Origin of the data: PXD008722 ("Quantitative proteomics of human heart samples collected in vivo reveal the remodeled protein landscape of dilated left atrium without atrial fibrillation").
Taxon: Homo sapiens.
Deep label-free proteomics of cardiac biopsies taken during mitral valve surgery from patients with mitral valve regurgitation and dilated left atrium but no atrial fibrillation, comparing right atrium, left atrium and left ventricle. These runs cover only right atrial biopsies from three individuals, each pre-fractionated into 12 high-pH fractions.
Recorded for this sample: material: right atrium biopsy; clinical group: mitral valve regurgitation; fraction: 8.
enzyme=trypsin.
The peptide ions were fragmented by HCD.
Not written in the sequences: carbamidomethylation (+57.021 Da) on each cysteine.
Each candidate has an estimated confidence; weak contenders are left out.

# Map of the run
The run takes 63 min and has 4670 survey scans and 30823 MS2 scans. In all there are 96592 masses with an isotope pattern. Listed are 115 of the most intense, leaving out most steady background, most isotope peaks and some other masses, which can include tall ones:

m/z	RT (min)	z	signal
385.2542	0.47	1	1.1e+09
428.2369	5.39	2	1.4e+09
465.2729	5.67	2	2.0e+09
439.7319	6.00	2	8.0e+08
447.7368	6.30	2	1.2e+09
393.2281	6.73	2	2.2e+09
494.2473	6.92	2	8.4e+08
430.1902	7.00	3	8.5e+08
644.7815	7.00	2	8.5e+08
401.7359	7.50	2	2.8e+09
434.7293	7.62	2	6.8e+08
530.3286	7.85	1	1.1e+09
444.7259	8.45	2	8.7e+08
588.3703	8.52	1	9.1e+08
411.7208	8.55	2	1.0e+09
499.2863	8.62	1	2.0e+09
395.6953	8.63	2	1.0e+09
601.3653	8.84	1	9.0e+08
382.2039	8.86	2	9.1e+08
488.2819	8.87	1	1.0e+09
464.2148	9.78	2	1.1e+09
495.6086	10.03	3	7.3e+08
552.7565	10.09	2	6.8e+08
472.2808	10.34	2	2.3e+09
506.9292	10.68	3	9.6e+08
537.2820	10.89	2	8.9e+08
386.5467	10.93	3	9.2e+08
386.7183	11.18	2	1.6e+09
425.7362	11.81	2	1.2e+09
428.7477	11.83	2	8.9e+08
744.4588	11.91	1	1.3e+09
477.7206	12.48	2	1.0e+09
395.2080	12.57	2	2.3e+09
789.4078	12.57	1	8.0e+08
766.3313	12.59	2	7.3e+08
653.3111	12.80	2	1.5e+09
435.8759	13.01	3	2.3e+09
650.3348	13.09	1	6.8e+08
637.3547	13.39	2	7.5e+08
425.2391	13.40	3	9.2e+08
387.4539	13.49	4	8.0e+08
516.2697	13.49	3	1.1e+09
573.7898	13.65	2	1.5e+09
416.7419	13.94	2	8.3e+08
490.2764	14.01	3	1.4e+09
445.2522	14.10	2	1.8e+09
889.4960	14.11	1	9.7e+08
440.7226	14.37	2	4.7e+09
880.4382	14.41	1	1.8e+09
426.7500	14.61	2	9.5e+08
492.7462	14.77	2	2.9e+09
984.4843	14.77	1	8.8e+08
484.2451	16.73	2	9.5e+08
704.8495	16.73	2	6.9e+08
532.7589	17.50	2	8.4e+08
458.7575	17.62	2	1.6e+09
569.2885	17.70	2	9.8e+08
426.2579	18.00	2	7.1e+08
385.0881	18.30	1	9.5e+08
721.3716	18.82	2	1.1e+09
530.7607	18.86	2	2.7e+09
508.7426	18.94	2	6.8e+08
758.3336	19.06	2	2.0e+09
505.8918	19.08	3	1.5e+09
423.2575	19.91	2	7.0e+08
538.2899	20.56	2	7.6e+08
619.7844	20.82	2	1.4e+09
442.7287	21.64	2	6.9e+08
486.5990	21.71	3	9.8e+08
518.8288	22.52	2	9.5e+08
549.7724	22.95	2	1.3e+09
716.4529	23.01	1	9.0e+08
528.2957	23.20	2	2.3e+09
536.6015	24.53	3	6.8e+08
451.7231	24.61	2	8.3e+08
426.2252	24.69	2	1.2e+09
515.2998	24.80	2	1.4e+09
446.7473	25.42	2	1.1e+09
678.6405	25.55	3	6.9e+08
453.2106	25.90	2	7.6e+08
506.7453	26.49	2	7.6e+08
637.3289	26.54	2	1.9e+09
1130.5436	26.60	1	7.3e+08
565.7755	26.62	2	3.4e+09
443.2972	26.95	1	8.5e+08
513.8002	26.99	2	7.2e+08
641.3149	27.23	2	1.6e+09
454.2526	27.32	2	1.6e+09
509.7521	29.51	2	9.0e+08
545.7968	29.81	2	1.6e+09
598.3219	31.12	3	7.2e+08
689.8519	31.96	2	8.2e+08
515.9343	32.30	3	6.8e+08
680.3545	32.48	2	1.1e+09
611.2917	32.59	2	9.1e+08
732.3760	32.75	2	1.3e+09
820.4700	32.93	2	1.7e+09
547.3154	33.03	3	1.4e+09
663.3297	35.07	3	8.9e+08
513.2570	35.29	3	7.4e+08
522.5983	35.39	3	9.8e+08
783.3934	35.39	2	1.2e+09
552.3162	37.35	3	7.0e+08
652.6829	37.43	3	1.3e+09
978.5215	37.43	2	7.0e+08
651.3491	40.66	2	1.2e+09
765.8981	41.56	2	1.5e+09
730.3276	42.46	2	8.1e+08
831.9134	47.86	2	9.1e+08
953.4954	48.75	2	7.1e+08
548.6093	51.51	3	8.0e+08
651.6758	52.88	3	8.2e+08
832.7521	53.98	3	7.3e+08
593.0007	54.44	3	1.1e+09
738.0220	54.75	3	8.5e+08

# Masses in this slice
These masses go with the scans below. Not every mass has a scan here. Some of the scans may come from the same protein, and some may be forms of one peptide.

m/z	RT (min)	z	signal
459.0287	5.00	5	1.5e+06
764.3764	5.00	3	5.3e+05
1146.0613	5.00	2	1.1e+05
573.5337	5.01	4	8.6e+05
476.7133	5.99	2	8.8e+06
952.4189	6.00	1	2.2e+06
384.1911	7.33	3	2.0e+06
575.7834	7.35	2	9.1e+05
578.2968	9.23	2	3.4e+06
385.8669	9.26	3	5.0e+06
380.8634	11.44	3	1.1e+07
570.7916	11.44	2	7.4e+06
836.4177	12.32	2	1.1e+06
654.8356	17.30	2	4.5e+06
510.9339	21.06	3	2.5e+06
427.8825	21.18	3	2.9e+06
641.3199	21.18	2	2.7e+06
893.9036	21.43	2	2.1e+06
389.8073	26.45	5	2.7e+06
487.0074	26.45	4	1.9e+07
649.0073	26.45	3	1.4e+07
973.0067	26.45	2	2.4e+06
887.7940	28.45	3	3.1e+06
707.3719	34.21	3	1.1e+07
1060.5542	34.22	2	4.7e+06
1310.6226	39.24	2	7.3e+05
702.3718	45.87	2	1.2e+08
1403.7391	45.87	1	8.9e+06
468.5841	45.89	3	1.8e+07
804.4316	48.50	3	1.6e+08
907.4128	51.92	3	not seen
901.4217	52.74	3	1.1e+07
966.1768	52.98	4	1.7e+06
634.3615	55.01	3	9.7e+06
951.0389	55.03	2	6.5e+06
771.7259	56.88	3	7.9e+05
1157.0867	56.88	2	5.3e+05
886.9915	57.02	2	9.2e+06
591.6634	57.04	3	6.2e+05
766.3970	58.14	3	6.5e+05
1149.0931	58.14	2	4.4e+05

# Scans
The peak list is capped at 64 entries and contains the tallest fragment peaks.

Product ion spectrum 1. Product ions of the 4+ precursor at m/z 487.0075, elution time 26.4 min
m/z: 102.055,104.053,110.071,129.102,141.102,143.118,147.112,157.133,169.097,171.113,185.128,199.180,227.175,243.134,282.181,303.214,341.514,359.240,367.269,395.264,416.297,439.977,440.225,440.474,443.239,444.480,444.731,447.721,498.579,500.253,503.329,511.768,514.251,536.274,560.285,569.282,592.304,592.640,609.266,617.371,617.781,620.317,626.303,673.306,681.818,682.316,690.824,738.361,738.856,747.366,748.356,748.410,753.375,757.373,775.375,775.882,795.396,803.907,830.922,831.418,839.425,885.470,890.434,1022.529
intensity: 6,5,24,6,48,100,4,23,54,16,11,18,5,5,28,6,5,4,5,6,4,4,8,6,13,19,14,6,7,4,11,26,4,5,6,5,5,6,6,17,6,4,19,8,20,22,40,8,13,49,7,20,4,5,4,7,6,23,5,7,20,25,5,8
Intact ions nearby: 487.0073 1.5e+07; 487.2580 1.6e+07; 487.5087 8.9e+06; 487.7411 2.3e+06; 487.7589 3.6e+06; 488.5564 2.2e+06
Interpreted peaks:
143.12 → a2
169.10 → int PA
747.37 → y12 2+
141.10 → int PA-CO
690.82 → y11 2+
282.18 → int IPA
511.77 → y8 2+
885.47 → y7
110.07 → immonium H
803.91 → y13 2+
157.13 → int AL-CO
682.32 → y11-NH3 2+
681.82 → y11-H2O 2+
748.41 → y6
839.43 → y14 2+
626.30 → y10 2+
444.48 → y15 4+
199.18 → int LI-CO
617.37 → y5
171.11 → b2
444.73 → y15 4+ M+1
738.86 → y12-NH3 2+
443.24 → y7 2+
503.33 → y4
185.13 → int AL
1022.53 → y8
738.36 → y12-H2O 2+
498.58 → y12 3+
395.26 → int IPAL
592.64 → y15 3+ M+1
129.10 → y1-H2O
303.21 → y2
795.40 → y13-NH3 2+
102.06 → immonium E
243.13 → int IE
341.51 → y8 3+
536.27 → y13 3+
569.28 → y9 2+
227.18 → int LI
592.30 → y15 3+
104.05 → immonium M
147.11 → y1
416.30 → y3
Proposed sequence: GIPALIENDHHMNSIRK [99%]

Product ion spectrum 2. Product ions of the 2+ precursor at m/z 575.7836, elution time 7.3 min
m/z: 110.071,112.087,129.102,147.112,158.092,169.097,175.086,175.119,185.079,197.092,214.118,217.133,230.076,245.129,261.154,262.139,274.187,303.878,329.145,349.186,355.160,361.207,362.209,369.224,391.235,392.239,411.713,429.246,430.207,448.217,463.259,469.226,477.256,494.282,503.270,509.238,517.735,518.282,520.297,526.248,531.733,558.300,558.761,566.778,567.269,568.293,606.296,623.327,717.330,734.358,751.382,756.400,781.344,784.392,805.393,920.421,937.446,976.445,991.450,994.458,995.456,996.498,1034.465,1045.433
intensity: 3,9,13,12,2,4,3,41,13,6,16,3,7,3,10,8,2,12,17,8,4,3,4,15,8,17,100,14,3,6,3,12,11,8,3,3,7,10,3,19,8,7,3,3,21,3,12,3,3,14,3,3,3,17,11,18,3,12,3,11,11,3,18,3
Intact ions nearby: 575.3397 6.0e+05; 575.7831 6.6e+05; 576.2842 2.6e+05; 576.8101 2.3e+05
Interpreted peaks:
411.71 → y6 2+
175.12 → y1
567.27 → prec-NH3 2+
526.25 → y8 2+
920.42 → y7-NH3
1034.47 → y8-NH3
329.15 → b3
214.12 → b2
734.36 → y5-NH3
606.30 → y4-NH3
976.45 → b8
469.23 → y7 2+
477.26 → y3-NH3
805.39 → y6-NH3
112.09 → immonium R-NH3
494.28 → y3
517.74 → y8-NH3 2+
230.08 → int ND
197.09 → b2-NH3
566.78 → prec-H2O 2+
623.33 → y4
937.45 → y7
751.38 → y5
158.09 → y1-NH3
Proposed sequence: VNDAQEYRR [99%]

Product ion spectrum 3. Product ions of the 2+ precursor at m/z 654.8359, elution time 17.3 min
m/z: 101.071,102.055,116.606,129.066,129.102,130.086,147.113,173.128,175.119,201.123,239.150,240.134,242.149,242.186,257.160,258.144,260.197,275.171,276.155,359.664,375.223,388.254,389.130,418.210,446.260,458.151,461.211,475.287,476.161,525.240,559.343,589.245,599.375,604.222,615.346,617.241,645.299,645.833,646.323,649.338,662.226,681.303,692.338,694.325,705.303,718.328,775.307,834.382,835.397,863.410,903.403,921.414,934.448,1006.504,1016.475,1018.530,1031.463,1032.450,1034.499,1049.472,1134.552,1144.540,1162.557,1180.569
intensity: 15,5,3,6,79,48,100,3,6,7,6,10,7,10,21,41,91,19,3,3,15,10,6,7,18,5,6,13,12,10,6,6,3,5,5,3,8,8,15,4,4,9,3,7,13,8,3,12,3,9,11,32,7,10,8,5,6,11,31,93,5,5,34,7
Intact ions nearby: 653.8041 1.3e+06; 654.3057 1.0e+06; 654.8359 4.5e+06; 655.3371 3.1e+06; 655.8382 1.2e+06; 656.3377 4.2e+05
Interpreted peaks: none made
Proposed sequence: not identified

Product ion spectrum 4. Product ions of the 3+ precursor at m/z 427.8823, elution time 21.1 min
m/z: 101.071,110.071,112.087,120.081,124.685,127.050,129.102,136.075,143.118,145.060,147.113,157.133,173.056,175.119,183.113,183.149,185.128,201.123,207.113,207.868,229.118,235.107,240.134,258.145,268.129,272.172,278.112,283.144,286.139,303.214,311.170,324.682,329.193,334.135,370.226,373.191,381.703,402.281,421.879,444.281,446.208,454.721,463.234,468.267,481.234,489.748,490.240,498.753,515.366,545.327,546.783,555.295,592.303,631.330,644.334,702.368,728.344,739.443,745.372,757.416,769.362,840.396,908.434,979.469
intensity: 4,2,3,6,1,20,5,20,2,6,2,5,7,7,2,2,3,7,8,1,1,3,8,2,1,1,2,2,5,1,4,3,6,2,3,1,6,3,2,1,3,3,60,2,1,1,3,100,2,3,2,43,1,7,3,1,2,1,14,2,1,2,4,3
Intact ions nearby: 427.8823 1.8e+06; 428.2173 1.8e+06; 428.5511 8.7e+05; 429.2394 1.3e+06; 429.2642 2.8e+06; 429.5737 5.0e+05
Interpreted peaks:
498.75 → y8 2+
463.23 → y7 2+
555.30 → y9 2+
136.08 → immonium Y
745.37 → y6-NH3
207.11 → int AY-CO
175.12 → y1
201.12 → int DL-CO
173.06 → b2
631.33 → y5-NH3
145.06 → a2
329.19 → y3
381.70 → y6 2+
157.13 → int LA-CO
286.14 → b3
908.43 → y7-NH3
490.24 → y8-NH3 2+
454.72 → y7-NH3 2+
185.13 → int LA
979.47 → y8-NH3
112.09 → immonium R-NH3
235.11 → int AY
324.68 → y5 2+
468.27 → y4-NH3
278.11 → int YN
258.15 → a3
421.88 → prec-H2O 3+
546.78 → y9-NH3 2+
373.19 → y6-NH3 2+
268.13 → b3-H2O
229.12 → int DL
272.17 → y2
Proposed sequence: GDLAYNYRGPR [99%]

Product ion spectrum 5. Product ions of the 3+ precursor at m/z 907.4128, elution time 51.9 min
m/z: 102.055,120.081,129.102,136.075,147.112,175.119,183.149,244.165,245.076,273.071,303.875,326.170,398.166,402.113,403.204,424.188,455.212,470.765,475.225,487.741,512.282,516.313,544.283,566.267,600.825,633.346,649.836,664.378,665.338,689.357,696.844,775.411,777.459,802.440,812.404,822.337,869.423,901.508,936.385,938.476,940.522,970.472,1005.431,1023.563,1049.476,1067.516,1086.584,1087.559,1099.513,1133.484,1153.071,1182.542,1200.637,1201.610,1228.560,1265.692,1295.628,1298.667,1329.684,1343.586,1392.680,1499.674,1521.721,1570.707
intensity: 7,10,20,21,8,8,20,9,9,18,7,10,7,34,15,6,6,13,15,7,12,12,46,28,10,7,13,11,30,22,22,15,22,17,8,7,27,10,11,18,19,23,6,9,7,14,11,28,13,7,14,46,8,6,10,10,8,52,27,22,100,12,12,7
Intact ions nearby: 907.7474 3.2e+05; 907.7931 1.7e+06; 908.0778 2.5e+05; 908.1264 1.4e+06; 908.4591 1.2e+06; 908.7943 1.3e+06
Interpreted peaks:
665.34 → y6
566.27 → y5
869.42 → y8
970.47 → y9
1343.59 → y12
136.08 → immonium Y
403.20 → y4
1099.51 → y10
1499.67 → y14
936.39 → b8
1228.56 → y11
120.08 → immonium F
175.12 → y1
812.40 → y7
102.06 → immonium E
1570.71 → y15
1049.48 → b9
822.34 → b7
1133.48 → b10-NH3
Proposed sequence: NMKDEGFNITAGVDEETGFVYGGNR [99%]

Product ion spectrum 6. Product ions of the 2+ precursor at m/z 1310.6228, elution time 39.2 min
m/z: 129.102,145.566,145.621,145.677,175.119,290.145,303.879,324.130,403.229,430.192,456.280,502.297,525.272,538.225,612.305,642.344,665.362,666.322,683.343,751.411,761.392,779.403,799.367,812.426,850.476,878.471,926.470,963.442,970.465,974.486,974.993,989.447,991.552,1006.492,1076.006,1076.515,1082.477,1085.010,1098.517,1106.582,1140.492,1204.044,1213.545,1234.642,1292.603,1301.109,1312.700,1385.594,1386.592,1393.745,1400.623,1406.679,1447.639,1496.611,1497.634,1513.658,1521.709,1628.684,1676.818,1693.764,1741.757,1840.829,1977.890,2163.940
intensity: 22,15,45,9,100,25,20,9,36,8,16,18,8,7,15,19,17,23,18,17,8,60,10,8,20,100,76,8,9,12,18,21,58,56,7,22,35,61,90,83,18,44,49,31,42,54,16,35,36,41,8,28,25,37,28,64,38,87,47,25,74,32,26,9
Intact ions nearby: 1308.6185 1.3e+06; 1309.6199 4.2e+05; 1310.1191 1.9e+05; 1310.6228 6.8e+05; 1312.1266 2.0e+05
Interpreted peaks:
175.12 → y1
878.47 → b8
1098.52 → y9
1628.68 → y14
1106.58 → b10
926.47 → y7
1741.76 → y15
1513.66 → y13
779.40 → b7
991.55 → b9
1301.11 → prec-H2O 2+
1213.55 → y10
1204.04 → y21 2+
1521.71 → b14
1386.59 → y12 M+1
403.23 → y3
1385.59 → y12
1082.48 → y19 2+
1840.83 → y16
1234.64 → b11
1406.68 → b13
1977.89 → y17
1693.76 → b16
290.15 → y2
989.45 → y17 2+
850.48 → a8
642.34 → b6
502.30 → y4
665.36 → y5
751.41 → a7
456.28 → b4
2163.94 → y19
324.13 → int GEH
761.39 → b7-H2O
812.43 → y6
430.19 → int KDGE
Proposed sequence: LVKDGEHVIDQGDDGDNFYVIDR at M+1 [99%]

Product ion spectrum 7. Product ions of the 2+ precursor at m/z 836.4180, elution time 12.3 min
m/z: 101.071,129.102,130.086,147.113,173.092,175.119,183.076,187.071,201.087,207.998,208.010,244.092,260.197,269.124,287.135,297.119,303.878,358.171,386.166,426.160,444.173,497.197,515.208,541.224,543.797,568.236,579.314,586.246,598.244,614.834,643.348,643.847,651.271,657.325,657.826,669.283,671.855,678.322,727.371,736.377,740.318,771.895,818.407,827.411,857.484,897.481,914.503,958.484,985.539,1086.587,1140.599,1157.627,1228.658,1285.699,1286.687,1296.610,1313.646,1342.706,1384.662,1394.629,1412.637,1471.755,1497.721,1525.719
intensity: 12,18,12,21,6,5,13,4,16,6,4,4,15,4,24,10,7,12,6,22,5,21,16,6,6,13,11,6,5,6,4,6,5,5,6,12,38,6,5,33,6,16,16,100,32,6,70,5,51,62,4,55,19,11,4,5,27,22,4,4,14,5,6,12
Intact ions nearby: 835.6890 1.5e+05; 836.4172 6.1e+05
Interpreted peaks:
827.41 → prec-H2O 2+
914.50 → y8
1086.59 → y10
1157.63 → y11
985.54 → y9
671.86 → y14 2+
736.38 → y15 2+
857.48 → y7
1342.71 → y14
426.16 → b5-H2O
497.20 → b6-H2O
147.11 → y1
1228.66 → y12
129.10 → y1-H2O
201.09 → b2
771.90 → y16 2+
515.21 → b6
260.20 → y2
1412.64 → b15
568.24 → b7-H2O
183.08 → b2-H2O
1525.72 → b16
669.28 → b8-H2O
130.09 → y1-NH3
101.07 → immonium Q
579.31 → y11 2+
897.48 → y8-NH3
740.32 → b9-H2O
173.09 → a2
1497.72 → a16
543.80 → y10 2+
614.83 → y12 2+
586.25 → b7
643.85 → y13 2+ M+1
727.37 → y15-H2O 2+
444.17 → b5
1471.76 → y15
1140.60 → y11-NH3
187.07 → int EG
244.09 → int EGG
1394.63 → b15-H2O
643.35 → y13 2+
Proposed sequence: EAEGGAATAGPSREQLK [99%]

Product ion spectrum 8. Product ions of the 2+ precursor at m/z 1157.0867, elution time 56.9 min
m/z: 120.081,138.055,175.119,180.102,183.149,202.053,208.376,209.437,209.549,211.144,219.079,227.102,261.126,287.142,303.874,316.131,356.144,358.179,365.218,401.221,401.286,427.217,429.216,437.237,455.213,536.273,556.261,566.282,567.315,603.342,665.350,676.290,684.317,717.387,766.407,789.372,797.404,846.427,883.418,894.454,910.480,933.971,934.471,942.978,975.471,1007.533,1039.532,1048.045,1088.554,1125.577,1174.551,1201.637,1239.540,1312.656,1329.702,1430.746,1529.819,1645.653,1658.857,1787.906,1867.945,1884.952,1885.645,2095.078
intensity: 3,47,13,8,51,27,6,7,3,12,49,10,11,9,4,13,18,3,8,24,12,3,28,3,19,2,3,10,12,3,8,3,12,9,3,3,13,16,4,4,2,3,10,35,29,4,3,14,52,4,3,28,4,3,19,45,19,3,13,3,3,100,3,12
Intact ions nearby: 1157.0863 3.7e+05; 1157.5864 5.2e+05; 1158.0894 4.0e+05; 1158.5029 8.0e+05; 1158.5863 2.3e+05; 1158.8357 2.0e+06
Interpreted peaks:
1884.95 → y16
1088.55 → y9
183.15 → int PL-CO
219.08 → b2
1430.75 → y12
942.98 → y16 2+
975.47 → y8
1201.64 → y10
429.22 → b4
401.22 → a4
1529.82 → y13
1329.70 → y11
455.21 → int PEEV
356.14 → int PEE
846.43 → y7
1048.05 → y18 2+
1658.86 → y14
316.13 → b3
175.12 → y1
211.14 → int PL
684.32 → int PEEVTQ
2095.08 → y18
401.29 → y3
227.10 → int PE
566.28 → int PLPEE
934.47 → y16-NH3 2+
717.39 → y6
665.35 → y11 2+
365.22 → b4-CH4SO
883.42 → b8
894.45 → y15 2+
1787.91 → y15
437.24 → int PLPE
1039.53 → y18-NH3 2+
358.18 → int M(+15.99)PL
556.26 → int PEEVT
933.97 → y16-H2O 2+
603.34 → y5
Proposed sequence: AM(+15.99)PLPEEVTQILEENSDLIR [99%]

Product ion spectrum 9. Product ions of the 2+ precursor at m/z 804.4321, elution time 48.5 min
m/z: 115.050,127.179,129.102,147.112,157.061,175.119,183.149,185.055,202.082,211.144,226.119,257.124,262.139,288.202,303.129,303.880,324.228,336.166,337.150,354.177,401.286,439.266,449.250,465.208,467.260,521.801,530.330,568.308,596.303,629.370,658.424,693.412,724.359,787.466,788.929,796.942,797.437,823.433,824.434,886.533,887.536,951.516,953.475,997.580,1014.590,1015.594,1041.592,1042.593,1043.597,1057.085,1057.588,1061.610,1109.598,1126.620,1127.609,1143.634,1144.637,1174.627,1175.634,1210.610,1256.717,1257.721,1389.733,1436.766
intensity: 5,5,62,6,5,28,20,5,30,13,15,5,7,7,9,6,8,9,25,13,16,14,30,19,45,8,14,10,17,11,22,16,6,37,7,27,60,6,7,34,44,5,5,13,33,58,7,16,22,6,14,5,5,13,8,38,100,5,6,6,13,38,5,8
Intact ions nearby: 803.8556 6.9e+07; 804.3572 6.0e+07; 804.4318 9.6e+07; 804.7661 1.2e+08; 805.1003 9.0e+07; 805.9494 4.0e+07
Interpreted peaks: none made
Proposed sequence: not identified

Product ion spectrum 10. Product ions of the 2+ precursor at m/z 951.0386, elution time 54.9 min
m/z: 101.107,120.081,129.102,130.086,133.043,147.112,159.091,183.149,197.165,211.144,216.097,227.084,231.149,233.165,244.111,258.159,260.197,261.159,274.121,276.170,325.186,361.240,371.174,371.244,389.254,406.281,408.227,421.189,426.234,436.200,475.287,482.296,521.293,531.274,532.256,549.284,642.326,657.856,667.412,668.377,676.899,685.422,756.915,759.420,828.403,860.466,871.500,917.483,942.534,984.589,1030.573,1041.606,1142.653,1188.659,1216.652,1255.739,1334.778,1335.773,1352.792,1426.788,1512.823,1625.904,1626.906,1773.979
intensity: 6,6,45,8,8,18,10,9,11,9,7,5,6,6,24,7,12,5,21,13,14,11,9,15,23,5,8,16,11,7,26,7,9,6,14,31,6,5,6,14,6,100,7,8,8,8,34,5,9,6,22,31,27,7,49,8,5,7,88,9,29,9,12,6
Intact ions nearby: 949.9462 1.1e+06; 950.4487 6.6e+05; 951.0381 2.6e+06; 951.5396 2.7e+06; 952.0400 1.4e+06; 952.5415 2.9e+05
Interpreted peaks:
685.42 → y6
1352.79 → y12
1216.65 → b10
129.10 → y1-H2O
871.50 → y7
1041.61 → y9
549.28 → b4
1512.82 → y13
1142.65 → y10
475.29 → y4
389.25 → b3
1030.57 → b9
274.12 → int IC
147.11 → y1
421.19 → int FIC
371.24 → b3-H2O
532.26 → b4-NH3
668.38 → int PLTGLW
325.19 → int PIN
276.17 → b2
260.20 → y2
1626.91 → y14 M+1
426.23 → int PINT
361.24 → y3
159.09 → immonium W
211.14 → int PL
1625.90 → y14
183.15 → int PL-CO
371.17 → int ICP
1426.79 → b12
521.29 → a4
860.47 → b7
1255.74 → y11
133.04 → immonium C(cam)
759.42 → b6
130.09 → y1-NH3
1335.77 → y12-NH3
258.16 → b2-H2O
1188.66 → a10
216.10 → int NT
482.30 → int PLTGL
756.92 → y13 2+
120.08 → immonium F
101.11 → a1
667.41 → y6-H2O
984.59 → y8
676.90 → y12 2+
233.17 → int FI-CO
531.27 → b4-H2O
1334.78 → y12-H2O
261.16 → int FI
917.48 → b8
Proposed sequence: KFICPLTGLWPINTLK [99%]

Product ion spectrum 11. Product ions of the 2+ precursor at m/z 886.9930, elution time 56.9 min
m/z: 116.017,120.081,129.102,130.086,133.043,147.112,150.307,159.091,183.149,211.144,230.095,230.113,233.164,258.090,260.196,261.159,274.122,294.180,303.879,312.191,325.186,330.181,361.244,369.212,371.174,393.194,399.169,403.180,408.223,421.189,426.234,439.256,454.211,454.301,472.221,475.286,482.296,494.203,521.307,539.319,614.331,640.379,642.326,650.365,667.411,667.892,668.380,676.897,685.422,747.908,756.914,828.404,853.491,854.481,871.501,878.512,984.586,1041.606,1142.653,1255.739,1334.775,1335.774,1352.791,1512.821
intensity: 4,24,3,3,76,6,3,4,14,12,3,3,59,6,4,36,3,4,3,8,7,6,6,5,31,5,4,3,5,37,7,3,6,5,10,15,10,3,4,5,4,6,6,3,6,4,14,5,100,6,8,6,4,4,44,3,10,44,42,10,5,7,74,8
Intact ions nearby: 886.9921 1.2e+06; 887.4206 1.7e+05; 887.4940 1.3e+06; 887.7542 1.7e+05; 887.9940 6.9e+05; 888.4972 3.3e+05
Against scan 10, the neutral mass is about 128.09 Da lighter. The peaks in common include that scan's y8, y9, y10, y11, y12, y12 2+, y13 and y13 2+. Shifted by that mass: scan 10's b3 to 261.16 (b2 here), b4 to 421.19 (b3 here).
Interpreted peaks:
685.42 → y6
133.04 → immonium C(cam)
1352.79 → y12
233.16 → a2
871.50 → y7
1041.61 → y9
1142.65 → y10
421.19 → b3
261.16 → b2
371.17 → int ICP
120.08 → immonium F
475.29 → y4
668.38 → y12-NH3 2+
183.15 → int PL-CO
211.14 → int PL
1255.74 → y11
482.30 → int PLTGL
472.22 → int CPLT
984.59 → y8
756.91 → y13 2+
312.19 → int PLT
1512.82 → y13
426.23 → int PINT
1335.77 → y12-NH3
325.19 → int PIN
747.91 → y13-H2O 2+
147.11 → y1
258.09 → int CP
361.24 → y3
667.41 → y6-H2O
676.90 → y12 2+
1334.78 → y12-H2O
369.21 → int PLTG
393.19 → a3
539.32 → int PINTL
854.48 → y7-NH3
260.20 → y2
667.89 → y12-H2O 2+
159.09 → immonium W
853.49 → y7-H2O
294.18 → int PLT-H2O
521.31 → y9 2+
230.10 → int CP-CO
130.09 → y1-NH3
129.10 → y1-H2O
274.12 → int IC
403.18 → b3-H2O
Proposed sequence: FICPLTGLWPINTLK [99%]

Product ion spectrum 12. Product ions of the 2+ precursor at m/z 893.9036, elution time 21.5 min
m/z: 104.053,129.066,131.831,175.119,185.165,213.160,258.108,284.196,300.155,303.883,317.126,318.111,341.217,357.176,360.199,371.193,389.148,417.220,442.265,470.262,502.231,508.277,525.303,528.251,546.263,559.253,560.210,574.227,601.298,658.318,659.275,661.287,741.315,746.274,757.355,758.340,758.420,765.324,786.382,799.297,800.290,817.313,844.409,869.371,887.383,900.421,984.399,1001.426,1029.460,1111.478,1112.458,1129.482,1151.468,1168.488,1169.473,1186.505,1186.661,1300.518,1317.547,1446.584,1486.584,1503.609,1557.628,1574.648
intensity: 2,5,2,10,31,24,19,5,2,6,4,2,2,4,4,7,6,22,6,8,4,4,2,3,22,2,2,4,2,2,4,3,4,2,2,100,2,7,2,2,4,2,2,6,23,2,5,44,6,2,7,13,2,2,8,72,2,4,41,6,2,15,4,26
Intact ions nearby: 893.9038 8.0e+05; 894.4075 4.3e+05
Interpreted peaks:
758.34 → y7
1186.51 → y11
1001.43 → y9
1317.55 → y12
185.17 → a2
1574.65 → y15
213.16 → b2
887.38 → y8
417.22 → y4
546.26 → y5
258.11 → int AGE
1503.61 → y14
1129.48 → y10
175.12 → y1
1169.47 → y11-NH3
470.26 → b5
1112.46 → y10-NH3
389.15 → int AGEM
1446.58 → y13
869.37 → y8-H2O
442.27 → a5
1029.46 → b10
984.40 → y9-NH3
284.20 → b3
129.07 → int AG
317.13 → int MGQ
1557.63 → y15-NH3
360.20 → y3
741.32 → y7-NH3
659.28 → y12 2+
1300.52 → y12-NH3
357.18 → int VAGE
661.29 → y6
601.30 → b6
786.38 → b8
104.05 → immonium M
1486.58 → y14-NH3
900.42 → b9
658.32 → b7
1111.48 → y10-H2O
1168.49 → y11-H2O
341.22 → b4
318.11 → int GEM
Proposed sequence: LVAGEMGQNEPDQ(+0.98)GGQR [99%]

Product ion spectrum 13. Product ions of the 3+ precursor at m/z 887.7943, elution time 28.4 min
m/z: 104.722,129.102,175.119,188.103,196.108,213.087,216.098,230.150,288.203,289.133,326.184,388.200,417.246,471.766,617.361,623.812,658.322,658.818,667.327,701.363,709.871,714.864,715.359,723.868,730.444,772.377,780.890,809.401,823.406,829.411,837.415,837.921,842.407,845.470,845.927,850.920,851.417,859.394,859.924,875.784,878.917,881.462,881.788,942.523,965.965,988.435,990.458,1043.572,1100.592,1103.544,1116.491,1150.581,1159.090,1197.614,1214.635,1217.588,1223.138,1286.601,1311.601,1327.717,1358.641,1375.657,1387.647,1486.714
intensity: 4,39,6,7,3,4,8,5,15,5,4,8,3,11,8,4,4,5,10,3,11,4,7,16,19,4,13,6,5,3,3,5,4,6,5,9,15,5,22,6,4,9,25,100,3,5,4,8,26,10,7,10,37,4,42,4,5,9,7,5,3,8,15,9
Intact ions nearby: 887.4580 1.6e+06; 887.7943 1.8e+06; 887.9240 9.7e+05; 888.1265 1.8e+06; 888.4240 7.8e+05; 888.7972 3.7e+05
Interpreted peaks:
942.52 → y8
1214.64 → y11
1159.09 → y20 2+
1100.59 → y10
881.79 → prec-NH3 3+
859.92 → b15 2+
730.44 → y6
723.87 → b12 2+
288.20 → y2
851.42 → b15-NH3 2+
780.89 → b13 2+
471.77 → y8 2+
1150.58 → y20-NH3 2+
667.33 → b11 2+
850.92 → b15-H2O 2+
881.46 → prec-H2O 3+
617.36 → y5
216.10 → b2
1043.57 → y9
188.10 → a2
715.36 → b12-NH3 2+
175.12 → y1
845.47 → y7
809.40 → b14 2+
230.15 → int TK
1223.14 → y21 2+
658.82 → b11-NH3 2+
1327.72 → y12
1197.61 → y11-NH3
772.38 → b13-NH3 2+
326.18 → b3-H2O
714.86 → b12-H2O 2+
658.32 → b11-H2O 2+
623.81 → b10 2+
213.09 → int PD
965.97 → b17 2+
417.25 → y3
Proposed sequence: NTKPYRKDENSINGTPDITVEIR at M+1 [99%]

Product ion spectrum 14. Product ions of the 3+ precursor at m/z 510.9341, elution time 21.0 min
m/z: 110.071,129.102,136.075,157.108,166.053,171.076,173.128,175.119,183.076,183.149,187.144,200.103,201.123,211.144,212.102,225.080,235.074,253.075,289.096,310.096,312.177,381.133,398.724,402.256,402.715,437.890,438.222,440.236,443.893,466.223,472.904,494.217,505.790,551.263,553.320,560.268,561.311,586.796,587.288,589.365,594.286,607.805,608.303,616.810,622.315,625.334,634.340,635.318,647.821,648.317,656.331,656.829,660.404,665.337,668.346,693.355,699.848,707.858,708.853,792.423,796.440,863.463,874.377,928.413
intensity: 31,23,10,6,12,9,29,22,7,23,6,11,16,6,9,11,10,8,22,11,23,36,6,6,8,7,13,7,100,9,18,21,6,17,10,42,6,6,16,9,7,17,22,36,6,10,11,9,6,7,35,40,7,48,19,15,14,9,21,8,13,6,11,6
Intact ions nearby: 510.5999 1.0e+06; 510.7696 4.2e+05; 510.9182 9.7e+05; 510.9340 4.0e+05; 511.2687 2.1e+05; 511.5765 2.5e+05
Interpreted peaks:
443.89 → y11 3+
665.34 → y11 2+
560.27 → y9 2+
656.83 → y11-NH3 2+
616.81 → y10 2+
656.33 → y11-H2O 2+
173.13 → a2
175.12 → y1
608.30 → y10-NH3 2+
708.85 → y12 2+
472.90 → y12 3+
607.81 → y10-H2O 2+
551.26 → y9-H2O 2+
201.12 → b2
699.85 → y12-H2O 2+
402.72 → y6 2+
157.11 → y1-H2O
402.26 → y3
Proposed sequence: LSPLGEEMRDRAR at M+1 [99%]

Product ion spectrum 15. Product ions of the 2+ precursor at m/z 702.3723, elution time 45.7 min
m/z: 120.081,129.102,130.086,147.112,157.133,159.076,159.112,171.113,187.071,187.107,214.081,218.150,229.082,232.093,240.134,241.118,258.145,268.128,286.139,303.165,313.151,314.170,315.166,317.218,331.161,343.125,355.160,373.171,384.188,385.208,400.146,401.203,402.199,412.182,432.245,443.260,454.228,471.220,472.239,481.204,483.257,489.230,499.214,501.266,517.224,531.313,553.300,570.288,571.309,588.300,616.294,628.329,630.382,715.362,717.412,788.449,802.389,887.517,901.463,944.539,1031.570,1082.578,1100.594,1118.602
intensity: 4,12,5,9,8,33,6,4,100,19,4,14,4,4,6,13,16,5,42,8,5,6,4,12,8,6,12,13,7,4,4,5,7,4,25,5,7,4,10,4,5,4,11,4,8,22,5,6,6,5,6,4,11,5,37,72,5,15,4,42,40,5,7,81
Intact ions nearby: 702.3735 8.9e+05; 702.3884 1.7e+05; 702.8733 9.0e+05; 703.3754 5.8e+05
Interpreted peaks:
187.07 → b2
1118.60 → y12
788.45 → y8
944.54 → y10
286.14 → b3
1031.57 → y11
717.41 → y7
159.08 → a2
432.25 → y4
531.31 → y5
187.11 → int VS
258.15 → a3
887.52 → y9
218.15 → y2
373.17 → b4
355.16 → b4-H2O
129.10 → y1-H2O
317.22 → y3
499.21 → b6-H2O
630.38 → y6
147.11 → y1
517.22 → b6
331.16 → int VSSG
1100.59 → y12-H2O
314.17 → int VVD
159.11 → int VS-CO
616.29 → b7
130.09 → y1-NH3
588.30 → a7
268.13 → b3-H2O
401.20 → int SVVD
232.09 → int SSG
214.08 → int SSG-H2O
489.23 → a6
315.17 → int SGVA
385.21 → int VDVA
171.11 → int AV
Proposed sequence: DAVSSGVASVVDVAK [99%]

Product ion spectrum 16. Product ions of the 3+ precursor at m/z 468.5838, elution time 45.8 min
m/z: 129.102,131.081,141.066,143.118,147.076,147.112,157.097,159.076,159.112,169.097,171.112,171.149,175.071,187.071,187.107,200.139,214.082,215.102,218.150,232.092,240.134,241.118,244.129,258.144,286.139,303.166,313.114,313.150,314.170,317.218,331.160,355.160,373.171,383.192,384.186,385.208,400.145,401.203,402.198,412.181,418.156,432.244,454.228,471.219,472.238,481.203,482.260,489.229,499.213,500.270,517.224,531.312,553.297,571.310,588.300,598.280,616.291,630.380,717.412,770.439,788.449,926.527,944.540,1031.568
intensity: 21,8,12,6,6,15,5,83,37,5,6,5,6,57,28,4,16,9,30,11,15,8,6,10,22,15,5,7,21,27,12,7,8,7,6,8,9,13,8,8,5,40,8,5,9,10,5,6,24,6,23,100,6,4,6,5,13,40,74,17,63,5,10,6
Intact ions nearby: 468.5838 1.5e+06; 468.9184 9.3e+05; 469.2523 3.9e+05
Same neutral mass as scan 15, in a different charge state and at about the same time. The peaks in common include that scan's y3, y4, y5, y6, y7, y8, y10 and y11.
Interpreted peaks:
531.31 → y5
159.08 → a2
717.41 → y7
788.45 → y8
187.07 → b2
432.24 → y4
630.38 → y6
159.11 → y3 2+
218.15 → y2
187.11 → int VS
317.22 → y3
499.21 → b6-H2O
517.22 → b6
286.14 → b3
129.10 → y1-H2O
314.17 → int VVD
770.44 → y8-H2O
214.08 → int SSG-H2O
147.11 → y1
401.20 → int SVVD
616.29 → b7
331.16 → int VSSG
232.09 → int SSG
258.14 → a3
944.54 → y10
215.10 → int VD
385.21 → int VDVA
373.17 → b4
355.16 → b4-H2O
1031.57 → y11
489.23 → a6
175.07 → int SS
147.08 → int SS-CO
244.13 → int SGV
143.12 → int AV-CO
171.11 → int AV
588.30 → a7
598.28 → b7-H2O
169.10 → int VS-H2O
926.53 → y10-H2O
157.10 → int GV
200.14 → y2-H2O
Proposed sequence: DAVSSGVASVVDVAK [99%]

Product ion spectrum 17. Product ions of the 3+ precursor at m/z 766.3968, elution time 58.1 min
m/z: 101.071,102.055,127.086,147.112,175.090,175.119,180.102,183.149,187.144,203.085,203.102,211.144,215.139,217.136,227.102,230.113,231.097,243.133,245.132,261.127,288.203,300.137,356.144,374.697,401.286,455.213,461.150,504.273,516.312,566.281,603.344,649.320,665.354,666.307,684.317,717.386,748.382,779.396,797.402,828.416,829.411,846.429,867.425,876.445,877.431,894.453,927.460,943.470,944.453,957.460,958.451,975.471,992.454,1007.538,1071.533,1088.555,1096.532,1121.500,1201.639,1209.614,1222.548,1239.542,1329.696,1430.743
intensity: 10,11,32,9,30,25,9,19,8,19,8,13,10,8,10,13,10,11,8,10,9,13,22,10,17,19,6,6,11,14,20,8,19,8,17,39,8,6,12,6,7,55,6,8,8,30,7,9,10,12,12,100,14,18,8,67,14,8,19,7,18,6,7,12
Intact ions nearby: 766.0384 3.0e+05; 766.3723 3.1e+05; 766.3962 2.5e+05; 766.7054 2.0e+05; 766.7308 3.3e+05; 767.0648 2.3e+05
Relative to scan 8, the neutral mass is about 15.99 Da lighter. The peaks in common include that scan's y7, y8, y9, y10, y11, y11 2+, y12 and y15 2+. Moved by the same mass: scan 8's b2 to 203.09, b3 to 300.14, b8 to 867.43.
Interpreted peaks:
975.47 → y8
1088.56 → y9
846.43 → y7
717.39 → y6
175.09 → a2
894.45 → y15 2+
175.12 → y1
356.14 → int PEE
603.34 → y5
183.15 → int PL-CO
455.21 → int PEEV
203.09 → b2
665.35 → y11 2+
1201.64 → y10
401.29 → y3
684.32 → int PEEVTQ
1096.53 → b10
566.28 → int PLPEE
211.14 → int PL
300.14 → b3
230.11 → int TQ
957.46 → y8-H2O
958.45 → y8-NH3
1430.74 → y12
243.13 → int LE
516.31 → y4
102.06 → immonium E
215.14 → int LE-CO
227.10 → int PE
101.07 → immonium Q
288.20 → y2
1071.53 → y9-NH3
1329.70 → y11
1209.61 → b11
867.43 → b8
828.42 → y7-H2O
Proposed sequence: AMPLPEEVTQILEENSDLIR [99%]

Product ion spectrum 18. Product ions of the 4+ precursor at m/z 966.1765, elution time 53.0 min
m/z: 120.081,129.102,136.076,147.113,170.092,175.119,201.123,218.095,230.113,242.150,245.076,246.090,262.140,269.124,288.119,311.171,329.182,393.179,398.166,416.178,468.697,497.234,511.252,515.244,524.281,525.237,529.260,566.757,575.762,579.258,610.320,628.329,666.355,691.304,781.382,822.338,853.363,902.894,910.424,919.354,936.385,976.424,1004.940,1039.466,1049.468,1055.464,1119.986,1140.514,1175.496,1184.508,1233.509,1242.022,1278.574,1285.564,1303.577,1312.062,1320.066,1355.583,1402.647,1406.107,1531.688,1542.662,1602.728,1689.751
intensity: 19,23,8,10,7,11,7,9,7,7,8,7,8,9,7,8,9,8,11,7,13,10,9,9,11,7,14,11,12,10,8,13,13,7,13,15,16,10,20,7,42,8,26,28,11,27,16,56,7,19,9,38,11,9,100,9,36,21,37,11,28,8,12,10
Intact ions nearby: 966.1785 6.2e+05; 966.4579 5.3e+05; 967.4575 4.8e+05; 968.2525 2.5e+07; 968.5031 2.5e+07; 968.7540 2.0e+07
Interpreted peaks:
936.39 → b8
1242.02 → y21 2+
1320.07 → y23 2+
1055.46 → y18 2+
1004.94 → y17 2+
129.10 → y1-H2O
1355.58 → y24 2+
120.08 → immonium F
1184.51 → y20 2+
1119.99 → y19 2+
853.36 → y14 2+
822.34 → b7
468.70 → b8 2+
575.76 → b10 2+
1049.47 → b9
566.76 → b10-H2O 2+
1406.11 → y25 2+
1278.57 → b12
147.11 → y1
902.89 → y15 2+
579.26 → y4
218.10 → a2
1233.51 → y21-NH3 2+
329.18 → int NIT
245.08 → int DE
393.18 → y3
976.42 → y16 2+
262.14 → y2
311.17 → int NIT-H2O
1542.66 → y13
136.08 → immonium Y
288.12 → int ETG
246.09 → b2
525.24 → b9 2+
1175.50 → y20-H2O 2+
230.11 → int TAG
919.35 → b8-NH3
Proposed sequence: NMKDEGFNITAGVDEETGFVYGGNRFNCGTWMDK at M+2 [99%]

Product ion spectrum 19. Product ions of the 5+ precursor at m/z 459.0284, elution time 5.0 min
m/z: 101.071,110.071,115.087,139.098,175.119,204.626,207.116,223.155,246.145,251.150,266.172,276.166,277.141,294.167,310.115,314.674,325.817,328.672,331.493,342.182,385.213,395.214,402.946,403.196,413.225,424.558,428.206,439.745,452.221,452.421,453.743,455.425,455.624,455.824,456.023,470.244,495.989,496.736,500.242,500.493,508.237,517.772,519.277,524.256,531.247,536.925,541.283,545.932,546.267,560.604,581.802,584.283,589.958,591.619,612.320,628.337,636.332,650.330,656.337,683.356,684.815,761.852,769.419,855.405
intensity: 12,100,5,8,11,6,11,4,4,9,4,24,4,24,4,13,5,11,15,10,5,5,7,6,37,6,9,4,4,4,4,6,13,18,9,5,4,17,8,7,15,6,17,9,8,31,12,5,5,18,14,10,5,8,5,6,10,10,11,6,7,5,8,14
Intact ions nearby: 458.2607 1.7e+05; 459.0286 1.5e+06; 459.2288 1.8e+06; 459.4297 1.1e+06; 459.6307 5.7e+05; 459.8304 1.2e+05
Interpreted peaks:
110.07 → immonium H
413.23 → y3
536.93 → b13 3+
276.17 → y2
294.17 → b2
560.60 → b14 3+
455.82 → prec-NH3 5+ M+1
496.74 → y9 2+
519.28 → b4
331.49 → y9 3+
508.24 → y13 3+
855.41 → y8
581.80 → b9 2+
455.62 → prec-NH3 5+
541.28 → y4
101.07 → immonium Q
207.12 → y3 2+
656.34 → b5
175.12 → y1
328.67 → b5 2+
650.33 → b10 2+
342.18 → y6 2+
584.28 → b15 3+
428.21 → y8 2+
251.15 → int HL
456.02 → prec-NH3 5+ M+2
524.26 → y4-NH3
769.42 → b6
591.62 → y15 3+
684.82 → y12-NH3 2+
683.36 → y6
517.77 → b8 2+
628.34 → a5
455.43 → prec-H2O 5+
385.21 → b6 2+
546.27 → y14 3+ M+1
761.85 → y13 2+
612.32 → y5
395.21 → y3-H2O
545.93 → y14 3+
453.74 → b7 2+
277.14 → b2-NH3
310.12 → int HGD
223.16 → int HL-CO
266.17 → a2
Proposed sequence: RHPQHLHQQHHGDAAQHTR [99%]

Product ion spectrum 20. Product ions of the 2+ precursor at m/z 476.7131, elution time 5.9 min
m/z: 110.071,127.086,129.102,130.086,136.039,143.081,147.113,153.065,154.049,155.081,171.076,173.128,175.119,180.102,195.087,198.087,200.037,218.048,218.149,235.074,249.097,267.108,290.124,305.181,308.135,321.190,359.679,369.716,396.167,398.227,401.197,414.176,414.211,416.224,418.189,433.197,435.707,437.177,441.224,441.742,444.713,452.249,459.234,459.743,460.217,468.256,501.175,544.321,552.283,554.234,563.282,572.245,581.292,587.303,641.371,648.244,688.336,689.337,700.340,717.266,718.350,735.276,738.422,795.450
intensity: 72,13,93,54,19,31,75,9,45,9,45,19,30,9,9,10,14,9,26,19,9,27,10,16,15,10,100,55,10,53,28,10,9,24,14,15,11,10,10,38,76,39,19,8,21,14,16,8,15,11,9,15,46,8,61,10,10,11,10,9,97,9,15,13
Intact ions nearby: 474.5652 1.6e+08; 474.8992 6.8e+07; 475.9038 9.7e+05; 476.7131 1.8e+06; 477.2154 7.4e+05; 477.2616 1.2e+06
Interpreted peaks:
359.68 → y6 2+
718.35 → y6
129.10 → y1-H2O
444.71 → prec-CH4SO 2+
147.11 → y1
110.07 → immonium H
130.09 → y1-NH3
581.29 → y5
171.08 → b2-CH4SO
452.25 → y4
401.20 → y7-CH4SO 2+
218.15 → y2
235.07 → b2
501.18 → b4
305.18 → y3
433.20 → y7 2+
308.14 → b3-CH4SO
700.34 → y6-H2O
414.18 → int HEF
396.17 → int HEF-H2O
437.18 → b4-CH4SO
648.24 → b5
717.27 → b6-H2O
735.28 → b6
563.28 → y5-H2O
Proposed sequence: SM(+15.99)HEFSAK [99%]

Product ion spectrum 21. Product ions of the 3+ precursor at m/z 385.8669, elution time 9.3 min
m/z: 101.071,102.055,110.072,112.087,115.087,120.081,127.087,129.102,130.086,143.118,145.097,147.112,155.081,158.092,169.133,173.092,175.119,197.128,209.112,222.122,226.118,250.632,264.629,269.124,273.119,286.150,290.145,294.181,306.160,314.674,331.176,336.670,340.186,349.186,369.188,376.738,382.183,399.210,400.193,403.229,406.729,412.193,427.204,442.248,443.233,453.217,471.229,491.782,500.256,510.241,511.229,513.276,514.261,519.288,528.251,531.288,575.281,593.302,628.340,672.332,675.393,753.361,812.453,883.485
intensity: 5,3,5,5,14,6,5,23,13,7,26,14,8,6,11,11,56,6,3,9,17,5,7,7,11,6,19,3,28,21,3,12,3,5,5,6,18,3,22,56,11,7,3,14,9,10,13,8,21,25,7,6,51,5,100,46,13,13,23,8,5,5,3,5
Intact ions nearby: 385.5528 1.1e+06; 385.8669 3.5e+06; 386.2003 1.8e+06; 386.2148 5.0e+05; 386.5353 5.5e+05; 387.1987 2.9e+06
Interpreted peaks:
528.25 → b5
403.23 → y3
175.12 → y1
514.26 → y4-NH3
531.29 → y4
306.16 → y5-NH3 2+
510.24 → b5-H2O
628.34 → y5
400.19 → b3
314.67 → y5 2+
500.26 → a5
290.15 → y2
382.18 → b3-H2O
226.12 → int PQ
471.23 → b4
273.12 → y2-NH3
453.22 → b4-H2O
443.23 → a4
155.08 → int GP
269.12 → b2-NH3
264.63 → b5 2+
511.23 → b5-NH3
513.28 → y4-H2O
286.15 → b2
158.09 → y1-NH3
112.09 → immonium R-NH3
753.36 → b7
127.09 → int GP-CO
101.07 → immonium Q
399.21 → int RNAG
102.06 → a1
Proposed sequence: ERNAGPQIDR [99%]

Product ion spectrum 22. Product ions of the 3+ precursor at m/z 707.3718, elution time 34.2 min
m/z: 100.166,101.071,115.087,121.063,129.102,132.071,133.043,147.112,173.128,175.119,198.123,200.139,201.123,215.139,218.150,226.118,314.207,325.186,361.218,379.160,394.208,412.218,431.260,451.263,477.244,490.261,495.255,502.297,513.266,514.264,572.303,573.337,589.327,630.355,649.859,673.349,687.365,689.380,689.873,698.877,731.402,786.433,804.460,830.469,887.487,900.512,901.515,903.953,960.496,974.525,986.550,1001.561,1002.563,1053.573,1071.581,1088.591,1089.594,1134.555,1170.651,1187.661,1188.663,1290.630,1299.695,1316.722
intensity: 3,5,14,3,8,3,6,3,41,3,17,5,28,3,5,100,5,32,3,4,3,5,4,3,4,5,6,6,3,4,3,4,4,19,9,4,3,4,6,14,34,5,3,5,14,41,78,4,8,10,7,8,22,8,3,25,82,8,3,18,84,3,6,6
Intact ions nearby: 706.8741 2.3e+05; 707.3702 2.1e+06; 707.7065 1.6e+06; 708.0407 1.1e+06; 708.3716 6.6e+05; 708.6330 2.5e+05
Interpreted peaks:
173.13 → a2
731.40 → y8
201.12 → b2
630.36 → y7
887.49 → b9
974.53 → y11
960.50 → y20 2+
1134.56 → y12
129.10 → y1-H2O
986.55 → b10
133.04 → immonium C(cam)
502.30 → y5
314.21 → b3
218.15 → y2
200.14 → y2-H2O
830.47 → y9
573.34 → y6
903.95 → y19 2+
431.26 → y4
1290.63 → b13
147.11 → y1
Proposed sequence: TVLTGTKDAVCSGVTGAANVAK [99%]

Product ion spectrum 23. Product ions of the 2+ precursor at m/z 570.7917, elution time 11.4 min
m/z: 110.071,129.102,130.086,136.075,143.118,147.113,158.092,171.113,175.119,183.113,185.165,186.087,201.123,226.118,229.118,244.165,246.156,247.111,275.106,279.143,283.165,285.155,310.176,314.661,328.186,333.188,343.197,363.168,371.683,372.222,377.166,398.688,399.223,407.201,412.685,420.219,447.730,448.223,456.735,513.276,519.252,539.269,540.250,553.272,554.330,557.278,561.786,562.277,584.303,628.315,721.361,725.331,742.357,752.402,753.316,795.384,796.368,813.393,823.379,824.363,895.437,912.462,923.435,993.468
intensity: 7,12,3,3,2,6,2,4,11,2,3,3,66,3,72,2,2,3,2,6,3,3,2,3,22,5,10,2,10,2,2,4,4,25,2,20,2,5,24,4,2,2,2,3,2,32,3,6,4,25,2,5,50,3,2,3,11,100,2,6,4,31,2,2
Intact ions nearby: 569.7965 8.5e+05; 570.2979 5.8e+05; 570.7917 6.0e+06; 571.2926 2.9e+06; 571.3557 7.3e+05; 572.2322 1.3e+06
Interpreted peaks:
813.39 → y8
229.12 → b2
201.12 → a2
742.36 → y7
557.28 → y5
912.46 → y9
407.20 → y8 2+
628.32 → y6
456.74 → y9 2+
328.19 → b3
420.22 → y4
175.12 → y1
796.37 → y8-NH3
371.68 → y7 2+
110.07 → immonium H
279.14 → y5 2+
562.28 → prec-NH3 2+
333.19 → y3
725.33 → y7-NH3
398.69 → y8-NH3 2+
399.22 → b4
584.30 → b6
171.11 → int VA
314.66 → y6 2+
285.16 → int VAN
186.09 → int AN
561.79 → prec-H2O 2+
795.38 → y8-H2O
143.12 → int VA-CO
158.09 → y1-NH3
447.73 → y9-H2O 2+
310.18 → b3-H2O
540.25 → y5-NH3
363.17 → y7-NH3 2+
539.27 → y5-H2O
721.36 → b7
246.16 → y2
Proposed sequence: N(+0.98)LVANAHSSAR [99%]

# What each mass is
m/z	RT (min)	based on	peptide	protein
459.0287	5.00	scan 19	RHPQHLHQQHHGDAAQHTR	BIRC6
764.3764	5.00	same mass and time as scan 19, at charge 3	RHPQHLHQQHHGDAAQHTR	BIRC6
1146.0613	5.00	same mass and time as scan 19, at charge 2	RHPQHLHQQHHGDAAQHTR	BIRC6
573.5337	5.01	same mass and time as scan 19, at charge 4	RHPQHLHQQHHGDAAQHTR	BIRC6
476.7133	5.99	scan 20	SM(+15.99)HEFSAK	GPX4
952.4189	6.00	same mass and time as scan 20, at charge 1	SM(+15.99)HEFSAK	GPX4
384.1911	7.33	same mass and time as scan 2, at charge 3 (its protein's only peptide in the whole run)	VNDAQEYRR	FETUB (rests on one peptide)
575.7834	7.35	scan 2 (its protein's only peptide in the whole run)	VNDAQEYRR	FETUB (rests on one peptide)
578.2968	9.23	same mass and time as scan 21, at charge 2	ERNAGPQIDR	AGL
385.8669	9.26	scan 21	ERNAGPQIDR	AGL
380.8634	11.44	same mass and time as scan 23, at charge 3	N(+0.98)LVANAHSSAR	PLIN4
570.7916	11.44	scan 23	N(+0.98)LVANAHSSAR	PLIN4
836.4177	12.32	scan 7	EAEGGAATAGPSREQLK	VPS18
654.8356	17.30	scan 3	not assigned	-
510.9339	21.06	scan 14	LSPLGEEMRDRAR at M+1	APOA1
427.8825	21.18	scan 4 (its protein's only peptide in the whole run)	GDLAYNYRGPR	TMX3 (rests on one peptide)
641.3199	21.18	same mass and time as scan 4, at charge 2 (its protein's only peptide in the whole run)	GDLAYNYRGPR	TMX3 (rests on one peptide)
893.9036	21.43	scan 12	LVAGEMGQNEPDQ(+0.98)GGQR	HSD17B10
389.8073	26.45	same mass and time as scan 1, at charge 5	GIPALIENDHHMNSIRK	AGL
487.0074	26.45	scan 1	GIPALIENDHHMNSIRK	AGL
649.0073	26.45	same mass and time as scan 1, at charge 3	GIPALIENDHHMNSIRK	AGL
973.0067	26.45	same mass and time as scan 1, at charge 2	GIPALIENDHHMNSIRK	AGL
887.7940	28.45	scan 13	NTKPYRKDENSINGTPDITVEIR at M+1	AGL
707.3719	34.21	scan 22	TVLTGTKDAVCSGVTGAANVAK	PLIN4
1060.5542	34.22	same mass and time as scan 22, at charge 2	TVLTGTKDAVCSGVTGAANVAK	PLIN4
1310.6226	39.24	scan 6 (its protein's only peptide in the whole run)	LVKDGEHVIDQGDDGDNFYVIDR at M+1	PRKAR2B (rests on one peptide)
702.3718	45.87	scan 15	DAVSSGVASVVDVAK	PLIN4
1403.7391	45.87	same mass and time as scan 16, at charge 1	DAVSSGVASVVDVAK	PLIN4
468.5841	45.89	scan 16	DAVSSGVASVVDVAK	PLIN4
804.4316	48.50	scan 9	not assigned	-
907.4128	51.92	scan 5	NMKDEGFNITAGVDEETGFVYGGNR	AGL
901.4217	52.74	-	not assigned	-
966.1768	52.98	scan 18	NMKDEGFNITAGVDEETGFVYGGNRFNCGTWMDK at M+2	AGL
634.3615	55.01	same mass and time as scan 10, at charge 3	KFICPLTGLWPINTLK	APOH
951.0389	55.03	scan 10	KFICPLTGLWPINTLK	APOH
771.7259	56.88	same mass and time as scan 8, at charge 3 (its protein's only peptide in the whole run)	AM(+15.99)PLPEEVTQILEENSDLIR	EFL1 (rests on one peptide)
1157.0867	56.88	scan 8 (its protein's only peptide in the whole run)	AM(+15.99)PLPEEVTQILEENSDLIR	EFL1 (rests on one peptide)
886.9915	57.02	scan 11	FICPLTGLWPINTLK	APOH
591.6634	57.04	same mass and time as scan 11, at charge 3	FICPLTGLWPINTLK	APOH
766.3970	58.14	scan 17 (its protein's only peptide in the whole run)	AMPLPEEVTQILEENSDLIR	EFL1 (rests on one peptide)
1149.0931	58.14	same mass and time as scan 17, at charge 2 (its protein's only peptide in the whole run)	AMPLPEEVTQILEENSDLIR	EFL1 (rests on one peptide)

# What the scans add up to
- Scans 1, 5, 13, 18 and 21: 5 peptides of Glycogen debranching enzyme (AGL, P35573). These scans cover residues 270-286, 785-807 and 1219-1262 of its 1532 residues.
- Scans 10 and 11: 2 peptides of Beta-2-glycoprotein 1 (APOH, P02749). These scans cover residues 63-78 of its 345 residues.
- Scans 15, 16, 22 and 23: 3 peptides of Perilipin-4 (PLIN4, Q96Q06). These scans cover residues 34-44, 104-118 and 790-811 of its 1371 residues.